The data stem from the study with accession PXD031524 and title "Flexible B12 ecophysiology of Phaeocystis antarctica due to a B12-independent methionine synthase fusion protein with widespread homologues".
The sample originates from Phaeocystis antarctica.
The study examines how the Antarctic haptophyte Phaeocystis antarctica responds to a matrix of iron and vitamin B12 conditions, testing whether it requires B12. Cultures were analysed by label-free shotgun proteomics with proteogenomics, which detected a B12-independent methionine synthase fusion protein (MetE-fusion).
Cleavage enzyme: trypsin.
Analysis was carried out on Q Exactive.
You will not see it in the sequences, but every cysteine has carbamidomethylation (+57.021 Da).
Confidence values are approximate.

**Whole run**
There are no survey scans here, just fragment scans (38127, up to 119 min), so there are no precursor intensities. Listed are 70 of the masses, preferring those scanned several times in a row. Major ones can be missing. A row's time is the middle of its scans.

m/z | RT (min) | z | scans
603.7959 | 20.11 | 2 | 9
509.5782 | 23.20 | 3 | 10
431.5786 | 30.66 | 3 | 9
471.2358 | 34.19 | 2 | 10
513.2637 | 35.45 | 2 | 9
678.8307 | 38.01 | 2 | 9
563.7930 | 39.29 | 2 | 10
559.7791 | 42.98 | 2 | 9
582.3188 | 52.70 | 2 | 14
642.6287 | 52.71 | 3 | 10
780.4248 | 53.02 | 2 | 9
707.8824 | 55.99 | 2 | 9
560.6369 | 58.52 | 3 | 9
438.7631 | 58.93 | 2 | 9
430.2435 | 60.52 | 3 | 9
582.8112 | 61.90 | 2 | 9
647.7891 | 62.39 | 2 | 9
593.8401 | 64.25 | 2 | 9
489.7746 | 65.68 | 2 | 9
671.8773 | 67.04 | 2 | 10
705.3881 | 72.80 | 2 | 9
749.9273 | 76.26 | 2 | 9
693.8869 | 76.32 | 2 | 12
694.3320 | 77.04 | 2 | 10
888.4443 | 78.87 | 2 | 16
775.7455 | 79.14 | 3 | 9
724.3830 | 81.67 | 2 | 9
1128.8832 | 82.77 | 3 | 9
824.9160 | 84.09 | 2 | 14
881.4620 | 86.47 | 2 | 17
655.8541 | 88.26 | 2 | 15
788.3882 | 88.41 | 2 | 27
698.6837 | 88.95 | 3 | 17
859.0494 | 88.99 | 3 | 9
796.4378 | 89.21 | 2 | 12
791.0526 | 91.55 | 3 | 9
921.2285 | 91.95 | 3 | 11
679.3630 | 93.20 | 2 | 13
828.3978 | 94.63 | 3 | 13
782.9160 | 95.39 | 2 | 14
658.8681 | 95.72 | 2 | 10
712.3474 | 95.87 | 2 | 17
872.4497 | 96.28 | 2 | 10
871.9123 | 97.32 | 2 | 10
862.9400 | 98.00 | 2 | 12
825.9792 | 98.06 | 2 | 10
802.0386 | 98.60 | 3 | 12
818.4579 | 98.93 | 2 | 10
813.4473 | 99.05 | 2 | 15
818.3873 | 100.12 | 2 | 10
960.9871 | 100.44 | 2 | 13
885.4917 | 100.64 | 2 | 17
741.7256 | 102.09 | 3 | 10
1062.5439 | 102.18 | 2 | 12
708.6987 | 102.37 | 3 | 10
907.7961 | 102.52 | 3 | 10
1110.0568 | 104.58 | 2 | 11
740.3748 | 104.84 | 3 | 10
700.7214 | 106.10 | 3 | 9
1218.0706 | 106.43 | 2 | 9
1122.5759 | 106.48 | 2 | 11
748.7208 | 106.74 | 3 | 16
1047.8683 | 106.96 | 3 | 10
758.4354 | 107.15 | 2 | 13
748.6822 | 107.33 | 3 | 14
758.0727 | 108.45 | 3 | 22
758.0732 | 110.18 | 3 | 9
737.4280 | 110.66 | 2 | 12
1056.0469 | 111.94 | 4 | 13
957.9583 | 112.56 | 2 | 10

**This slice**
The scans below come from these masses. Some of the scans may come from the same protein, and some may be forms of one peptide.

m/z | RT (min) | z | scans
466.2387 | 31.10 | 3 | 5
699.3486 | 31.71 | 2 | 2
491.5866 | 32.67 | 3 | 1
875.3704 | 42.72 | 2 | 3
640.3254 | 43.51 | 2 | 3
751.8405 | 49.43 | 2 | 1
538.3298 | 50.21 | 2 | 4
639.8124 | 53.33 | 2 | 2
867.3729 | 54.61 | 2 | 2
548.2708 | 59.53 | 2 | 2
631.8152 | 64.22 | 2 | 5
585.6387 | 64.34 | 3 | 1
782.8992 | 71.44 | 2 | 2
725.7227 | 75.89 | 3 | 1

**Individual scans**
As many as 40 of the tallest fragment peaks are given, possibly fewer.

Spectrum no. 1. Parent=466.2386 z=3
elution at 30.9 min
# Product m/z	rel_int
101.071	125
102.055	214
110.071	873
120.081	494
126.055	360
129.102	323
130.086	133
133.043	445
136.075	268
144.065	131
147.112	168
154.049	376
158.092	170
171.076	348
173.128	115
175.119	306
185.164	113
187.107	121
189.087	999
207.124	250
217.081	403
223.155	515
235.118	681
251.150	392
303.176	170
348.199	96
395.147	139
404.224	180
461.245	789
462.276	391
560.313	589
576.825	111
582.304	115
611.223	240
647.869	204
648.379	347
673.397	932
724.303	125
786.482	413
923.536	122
Suggested sequence: SECPHIIVGTAGR (99%)
Protein: RNA helicase (PANT1444_LOCUS2960, A0A7S0HC35)
Fragment matches: a2+ (189.087), y7+ (673.397), imm(H) (110.071), y5+ (461.245), internal PH (235.118), y6+ (560.313), internal HI-CO (223.155), imm(C(cam)) (133.043), y8+ (786.482), b2+ (217.081), internal HI (251.150), y9++ (462.276), y1+ (175.119), internal PH-CO (207.124), b5+ (611.223), imm(E) (102.055), y4+ (404.224), y1-NH3+ (158.092), y3+ (303.176), internal CPH (395.147), b6+ (724.303), y9+ (923.536), y11-NH3++ (582.304)

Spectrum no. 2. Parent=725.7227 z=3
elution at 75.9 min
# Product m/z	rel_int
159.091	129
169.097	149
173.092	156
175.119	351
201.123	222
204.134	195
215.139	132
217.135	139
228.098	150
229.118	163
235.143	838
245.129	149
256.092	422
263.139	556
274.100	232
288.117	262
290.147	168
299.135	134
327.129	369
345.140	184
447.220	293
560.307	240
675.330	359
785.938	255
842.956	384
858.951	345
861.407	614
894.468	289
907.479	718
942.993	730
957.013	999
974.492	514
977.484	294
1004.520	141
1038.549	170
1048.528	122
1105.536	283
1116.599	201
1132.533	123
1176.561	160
Suggested sequence: AAFPATTILRPAPIYGDEDR at M+1 (75%)
Protein: NAD-dependent epimerase/dehydratase domain-containing protein (PANT1444_LOCUS4443, A0A7S0HGG7), if the peptide is right
Fragment matches: b18++ (942.993), y1+ (175.119), y15++ (858.951), y16++ (894.468), b3+ (290.147), y10+ (1132.533)

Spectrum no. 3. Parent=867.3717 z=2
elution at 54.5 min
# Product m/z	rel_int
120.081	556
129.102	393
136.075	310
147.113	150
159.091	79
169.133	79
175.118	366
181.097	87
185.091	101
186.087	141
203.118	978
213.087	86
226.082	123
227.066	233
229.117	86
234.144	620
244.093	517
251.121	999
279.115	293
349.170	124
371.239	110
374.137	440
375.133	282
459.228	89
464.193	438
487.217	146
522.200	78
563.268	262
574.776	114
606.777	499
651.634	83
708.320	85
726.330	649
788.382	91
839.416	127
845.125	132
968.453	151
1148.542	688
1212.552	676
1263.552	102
Suggested sequence: FMQDPM(ox)EIYVDDSK (99%)
Protein: RNA helicase (PANT1444_LOCUS2960, A0A7S0HC35)
Fragment matches: a2+ (251.121), y10-CH4SO+ (1148.542), y10+ (1212.552), y6+ (726.330), y2+ (234.144), imm(F) (120.081), internal QD (244.093), y10++ (606.777), internal PM(ox)E (374.137), y4+ (464.193), y1-H2O+ (129.102), imm(Y) (136.075), b2+ (279.115), internal MQD (375.133), y5+ (563.268), y8+ (968.453), y1+ (147.113), y7+ (839.416), y3+ (349.170), y10-CH4SO++ (574.776), internal DP-CO (185.091), internal DP (213.087), y6-H2O+ (708.320), b4+ (522.200)

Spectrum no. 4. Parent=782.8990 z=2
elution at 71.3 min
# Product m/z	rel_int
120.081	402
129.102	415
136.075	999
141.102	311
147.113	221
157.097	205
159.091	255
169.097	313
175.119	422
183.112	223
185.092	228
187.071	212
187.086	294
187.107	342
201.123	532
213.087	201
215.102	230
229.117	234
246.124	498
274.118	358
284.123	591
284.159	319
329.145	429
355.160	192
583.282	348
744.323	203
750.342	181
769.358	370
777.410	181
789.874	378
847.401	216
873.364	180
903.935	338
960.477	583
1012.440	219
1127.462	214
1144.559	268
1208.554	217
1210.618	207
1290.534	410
Suggested sequence: PADASTADFLTSLQK (50%)
Protein: Homoserine dehydrogenase (PANT1444_LOCUS19013, A0A7S0NDU2), if the peptide is right
Fragment matches: b3+ (284.123), y1-H2O+ (129.102), imm(F) (120.081), b2+ (169.097), a2+ (141.102), y1+ (147.113), y11+ (1210.618), b4+ (355.160)

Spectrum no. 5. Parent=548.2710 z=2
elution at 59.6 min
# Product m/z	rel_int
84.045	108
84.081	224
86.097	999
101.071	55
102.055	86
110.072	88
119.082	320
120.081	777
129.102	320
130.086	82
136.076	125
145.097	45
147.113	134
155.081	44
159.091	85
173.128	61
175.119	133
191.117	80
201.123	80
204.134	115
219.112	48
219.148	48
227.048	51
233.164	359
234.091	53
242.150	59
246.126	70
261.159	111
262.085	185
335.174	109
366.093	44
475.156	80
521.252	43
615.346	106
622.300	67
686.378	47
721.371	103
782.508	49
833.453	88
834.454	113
Suggested sequence: TCIVTWMGK (99%)
Protein: fructose-bisphosphate aldolase (PANT1444_LOCUS10603, A0A7S0EM56)
Fragment matches: imm(L/I) (86.097), y1-H2O+ (129.102), imm(K-NH3) (84.081), b2+ (262.085), y1+ (147.113), y2+ (204.134), y7+ (834.454), y3+ (335.174), y6+ (721.371), imm(W) (159.091), y1-NH3+ (130.086), y5+ (622.300), a2+ (234.091), y4+ (521.252)

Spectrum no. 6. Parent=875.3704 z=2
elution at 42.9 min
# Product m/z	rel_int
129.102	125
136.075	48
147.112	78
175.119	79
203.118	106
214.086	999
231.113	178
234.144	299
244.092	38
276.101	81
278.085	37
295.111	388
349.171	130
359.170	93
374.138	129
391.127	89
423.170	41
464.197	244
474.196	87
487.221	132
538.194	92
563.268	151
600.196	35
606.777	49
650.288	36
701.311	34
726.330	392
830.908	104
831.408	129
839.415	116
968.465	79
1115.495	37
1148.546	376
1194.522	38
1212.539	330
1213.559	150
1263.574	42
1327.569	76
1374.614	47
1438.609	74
Against scan 3, this peptide measures about 16.00 Da heavier. The peaks in common include that scan's y3+, y4+, y5+, y6+, y7+, y8+, y10+ and y10++. Shifted by that mass: that scan's b2+ to 295.111, b4+ to 538.194.
Suggested sequence: FM(ox)QDPM(ox)EIYVDDSK (99%)
Protein: RNA helicase (PANT1444_LOCUS2960, A0A7S0HC35)
Fragment matches: y6+ (726.330), b2+ (295.111), y10-CH4SO+ (1148.546), y10+ (1212.539), y2+ (234.144), y4+ (464.197), b2-CH4SO+ (231.113), y5+ (563.268), internal PM(ox)EI (487.221), y3+ (349.171), internal PM(ox)E (374.138), y1-H2O+ (129.102), y7+ (839.415), b3-CH4SO+ (359.170), b4+ (538.194), internal M(ox)QD (391.127), b4-CH4SO+ (474.196), internal M(ox)Q (276.101), y8+ (968.465), y1+ (147.112), y11+ (1327.569), y12-NH3+ (1438.609), y10++ (606.777), imm(Y) (136.075), y11-CH4SO+ (1263.574), b3+ (423.170), internal QD (244.092), y10-H2O+ (1194.522), y9+ (1115.495), internal PM(ox)EIY (650.288)

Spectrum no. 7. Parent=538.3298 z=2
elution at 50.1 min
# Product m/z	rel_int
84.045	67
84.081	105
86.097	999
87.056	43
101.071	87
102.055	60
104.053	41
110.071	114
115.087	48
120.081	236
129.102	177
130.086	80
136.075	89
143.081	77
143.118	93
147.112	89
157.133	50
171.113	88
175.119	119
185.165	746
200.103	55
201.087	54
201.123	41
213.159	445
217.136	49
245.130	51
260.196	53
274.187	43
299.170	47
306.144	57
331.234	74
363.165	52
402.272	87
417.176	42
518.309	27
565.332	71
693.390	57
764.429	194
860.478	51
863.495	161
Suggested sequence: VLVAQYAALK (99%)
Protein: fructose-bisphosphate aldolase (PANT1444_LOCUS10603, A0A7S0EM56)
Fragment matches: imm(L/I) (86.097), a2+ (185.165), b2+ (213.159), y7+ (764.429), y1-H2O+ (129.102), y8+ (863.495), imm(K-NH3) (84.081), internal VA-CO (143.118), imm(Y) (136.075), y1+ (147.112), internal VA (171.113), y4+ (402.272), imm(Q) (101.071), y1-NH3+ (130.086), internal AA (143.081), y3+ (331.234), y5+ (565.332), imm(Q-NH3) (84.045), y6+ (693.390), internal YAA (306.144), internal AQ (200.103), y2+ (260.196), internal AQY (363.165), internal AA-CO (115.087), internal VAQ (299.170)

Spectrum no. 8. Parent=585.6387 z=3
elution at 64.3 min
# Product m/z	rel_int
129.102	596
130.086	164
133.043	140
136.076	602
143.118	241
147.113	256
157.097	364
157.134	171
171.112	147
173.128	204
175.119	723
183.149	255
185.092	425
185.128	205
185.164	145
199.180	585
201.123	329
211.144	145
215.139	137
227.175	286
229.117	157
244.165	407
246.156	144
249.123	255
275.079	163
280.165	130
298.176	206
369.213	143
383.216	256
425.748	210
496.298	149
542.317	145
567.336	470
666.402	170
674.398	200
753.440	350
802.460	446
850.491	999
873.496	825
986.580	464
Suggested sequence: LLQECNFPSVAIHAR (99%)
Protein: RNA helicase (PANT1444_LOCUS2960, A0A7S0HC35)
Fragment matches: y8+ (850.491), y1+ (175.119), a2+ (199.180), y5+ (567.336), y7+ (753.440), b2+ (227.175), y3+ (383.216), y8++ (425.748), y6+ (666.402), y4+ (496.298), y2+ (246.156), imm(C(cam)) (133.043)

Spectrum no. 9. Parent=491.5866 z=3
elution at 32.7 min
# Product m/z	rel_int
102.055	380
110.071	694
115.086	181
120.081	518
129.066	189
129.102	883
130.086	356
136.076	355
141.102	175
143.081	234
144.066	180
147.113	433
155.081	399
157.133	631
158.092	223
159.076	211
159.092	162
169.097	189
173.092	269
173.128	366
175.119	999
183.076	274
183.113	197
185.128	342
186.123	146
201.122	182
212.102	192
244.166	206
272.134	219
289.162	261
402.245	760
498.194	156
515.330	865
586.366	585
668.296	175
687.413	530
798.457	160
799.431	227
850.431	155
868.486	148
Suggested sequence: EANNSAAQTALLNR (90%)
Protein: fructose-bisphosphate aldolase (PANT1444_LOCUS10603, A0A7S0EM56)
Fragment matches: y1+ (175.119), y4+ (515.330), y3+ (402.245), internal AL-CO (157.133), y5+ (586.366), y6+ (687.413), a1+ (102.055), internal AL (185.128), b2-H2O+ (183.076), a2+ (173.092), y2+ (289.162), internal AA (143.081), y1-NH3+ (158.092), y2-NH3+ (272.134), internal SA (159.076), internal AA-CO (115.086), b5-H2O+ (498.194)

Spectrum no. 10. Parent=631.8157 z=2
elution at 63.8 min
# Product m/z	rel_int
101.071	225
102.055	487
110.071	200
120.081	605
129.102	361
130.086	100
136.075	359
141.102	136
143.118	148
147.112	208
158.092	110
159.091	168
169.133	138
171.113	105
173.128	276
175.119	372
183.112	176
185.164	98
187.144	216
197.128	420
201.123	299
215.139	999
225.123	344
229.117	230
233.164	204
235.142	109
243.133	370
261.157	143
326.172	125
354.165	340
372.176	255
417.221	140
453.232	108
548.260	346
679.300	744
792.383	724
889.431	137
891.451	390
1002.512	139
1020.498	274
Suggested sequence: ELEVLMMQNR (99%)
Protein: Ribosomal protein L32 (PANT1444_LOCUS13770, A0A7S0EVQ0)
Fragment matches: a2+ (215.139), y5+ (679.300), y6+ (792.383), a1+ (102.055), y7+ (891.451), y1+ (175.119), b2+ (243.133), y4+ (548.260), b2-H2O+ (225.123), b3-H2O+ (354.165), internal EV-CO (201.123), y8+ (1020.498), b3+ (372.176), internal EV (229.117), imm(Q) (101.071), y3+ (417.221), y1-NH3+ (158.092), b4-H2O+ (453.232)

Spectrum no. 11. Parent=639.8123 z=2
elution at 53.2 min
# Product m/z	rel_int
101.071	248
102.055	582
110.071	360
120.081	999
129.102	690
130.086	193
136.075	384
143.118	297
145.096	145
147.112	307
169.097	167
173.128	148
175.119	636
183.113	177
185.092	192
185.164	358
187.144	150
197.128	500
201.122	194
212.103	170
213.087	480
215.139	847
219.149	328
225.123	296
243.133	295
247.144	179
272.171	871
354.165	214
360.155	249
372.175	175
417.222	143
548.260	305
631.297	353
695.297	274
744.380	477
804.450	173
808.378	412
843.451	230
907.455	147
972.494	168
Against scan 10, this peptide measures about 15.99 Da heavier. The peaks in common include that scan's b2+, b3+, y1+, y3+ and y4+. Shifted by that mass: scan 10's y5+ to 695.297, y6+ to 808.378, y7+ to 907.455.
Suggested sequence: ELEVLM(ox)MQNR (95%)
Protein: Ribosomal protein L32 (PANT1444_LOCUS13770, A0A7S0EVQ0)
Fragment matches: a2+ (215.139), y1+ (175.119), a1+ (102.055), y6-CH4SO+ (744.380), y6+ (808.378), p-NH3++ (631.297), y4+ (548.260), b2-H2O+ (225.123), b2+ (243.133), y5+ (695.297), imm(Q) (101.071), y7-CH4SO+ (843.451), b3-H2O+ (354.165), b3+ (372.175), y8-CH4SO+ (972.494), y7+ (907.455), y3+ (417.222)

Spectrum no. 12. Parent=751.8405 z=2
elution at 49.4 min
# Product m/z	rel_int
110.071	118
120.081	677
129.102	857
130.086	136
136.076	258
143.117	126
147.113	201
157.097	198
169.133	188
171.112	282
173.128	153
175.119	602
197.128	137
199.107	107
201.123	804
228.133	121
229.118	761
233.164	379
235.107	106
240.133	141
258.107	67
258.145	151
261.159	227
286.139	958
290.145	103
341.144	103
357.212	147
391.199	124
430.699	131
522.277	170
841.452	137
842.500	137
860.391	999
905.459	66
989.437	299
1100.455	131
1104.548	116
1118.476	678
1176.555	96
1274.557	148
Suggested sequence: DLGVEEPVNMEDR (99%)
Protein: NAD-dependent epimerase/dehydratase domain-containing protein (PANT1444_LOCUS4443, A0A7S0HGG7)
Fragment matches: y7+ (860.391), b3+ (286.139), internal GV-CO (129.102), a2+ (201.123), b2+ (229.118), y9+ (1118.476), y1+ (175.119), y8+ (989.437), internal LG (171.112), internal GV (157.097), internal PV-CO (169.133), a3+ (258.145), y11+ (1274.557), internal PV (197.128), y7++ (430.699), internal LG-CO (143.117), y2+ (290.145)

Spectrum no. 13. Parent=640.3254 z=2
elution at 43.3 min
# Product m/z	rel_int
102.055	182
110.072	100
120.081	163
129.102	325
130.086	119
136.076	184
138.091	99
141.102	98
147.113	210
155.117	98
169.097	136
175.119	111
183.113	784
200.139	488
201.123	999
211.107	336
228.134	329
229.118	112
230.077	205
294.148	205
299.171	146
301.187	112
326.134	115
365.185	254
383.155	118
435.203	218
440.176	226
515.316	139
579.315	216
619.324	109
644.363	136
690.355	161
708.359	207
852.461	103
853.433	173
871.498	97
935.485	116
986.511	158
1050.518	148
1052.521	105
Suggested sequence: NLAQYAAICQK (99%)
Protein: fructose-bisphosphate aldolase (PANT1444_LOCUS10603, A0A7S0EM56)
Fragment matches: a2+ (200.139), b2-NH3+ (211.107), b2+ (228.134), y1-H2O+ (129.102), y3+ (435.203), y1+ (147.113), imm(Y) (136.076), y7+ (853.433), y6+ (690.355), b3+ (299.171), y1-NH3+ (130.086), y5+ (619.324), y9+ (1052.521)

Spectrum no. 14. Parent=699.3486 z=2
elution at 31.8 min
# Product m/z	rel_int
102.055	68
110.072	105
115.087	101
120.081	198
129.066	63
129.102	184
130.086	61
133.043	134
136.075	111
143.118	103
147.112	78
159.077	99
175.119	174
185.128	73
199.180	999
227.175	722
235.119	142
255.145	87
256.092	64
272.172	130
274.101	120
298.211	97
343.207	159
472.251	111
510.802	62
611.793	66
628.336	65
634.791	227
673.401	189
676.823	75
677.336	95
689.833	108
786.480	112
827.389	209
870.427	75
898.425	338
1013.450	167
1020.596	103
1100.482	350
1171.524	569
Suggested sequence: SECPHIIVGTAGR at M+1 (40%)
Protein: RNA helicase (PANT1444_LOCUS2960, A0A7S0HC35), if the peptide is right
Fragment matches: y7+ (673.401), y1+ (175.119), imm(C(cam)) (133.043), y8+ (786.480), imm(H) (110.072), y10+ (1020.596), imm(E) (102.055), b12++ (611.793), y10++ (510.802)

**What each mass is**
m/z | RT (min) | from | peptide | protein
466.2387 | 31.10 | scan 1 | SECPHIIVGTAGR | RNA helicase (A0A7S0HC35)
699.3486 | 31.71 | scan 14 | SECPHIIVGTAGR at M+1 (only a guess) | RNA helicase (A0A7S0HC35), if the peptide is right
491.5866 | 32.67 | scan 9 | EANNSAAQTALLNR | fructose-bisphosphate aldolase (A0A7S0EM56)
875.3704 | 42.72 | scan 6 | FM(ox)QDPM(ox)EIYVDDSK | RNA helicase (A0A7S0HC35)
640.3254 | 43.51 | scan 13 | NLAQYAAICQK | fructose-bisphosphate aldolase (A0A7S0EM56)
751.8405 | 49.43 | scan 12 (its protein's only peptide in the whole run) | DLGVEEPVNMEDR | NAD-dependent epimerase/dehydratase domain-containing protein (A0A7S0HGG7) (rests on one peptide)
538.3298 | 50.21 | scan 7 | VLVAQYAALK | fructose-bisphosphate aldolase (A0A7S0EM56)
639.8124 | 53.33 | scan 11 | ELEVLM(ox)MQNR | Ribosomal protein L32 (A0A7S0EVQ0)
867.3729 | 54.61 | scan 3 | FMQDPM(ox)EIYVDDSK | RNA helicase (A0A7S0HC35)
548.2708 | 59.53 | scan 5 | TCIVTWMGK | fructose-bisphosphate aldolase (A0A7S0EM56)
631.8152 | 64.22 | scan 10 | ELEVLMMQNR | Ribosomal protein L32 (A0A7S0EVQ0)
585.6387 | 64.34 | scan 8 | LLQECNFPSVAIHAR | RNA helicase (A0A7S0HC35)
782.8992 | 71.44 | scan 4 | PADASTADFLTSLQK (uncertain) | Homoserine dehydrogenase (A0A7S0NDU2), if the peptide is right
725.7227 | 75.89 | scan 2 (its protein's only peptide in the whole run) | AAFPATTILRPAPIYGDEDR at M+1 (uncertain) | NAD-dependent epimerase/dehydratase domain-containing protein (A0A7S0HGG7), if the peptide is right (rests on one peptide)

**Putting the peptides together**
- Scans 1, 3, 6 and 8: 3 peptides of RNA helicase (PANT1444_LOCUS2960, A0A7S0HC35). These scans cover residues 176-188, 255-268 and 318-332 of its 438 residues. Scan 14 may belong here too.
- Scans 5, 7, 9 and 13: 4 peptides of fructose-bisphosphate aldolase (PANT1444_LOCUS10603, A0A7S0EM56). These scans cover residues 194-204, 233-242 and 337-359 of its 392 residues.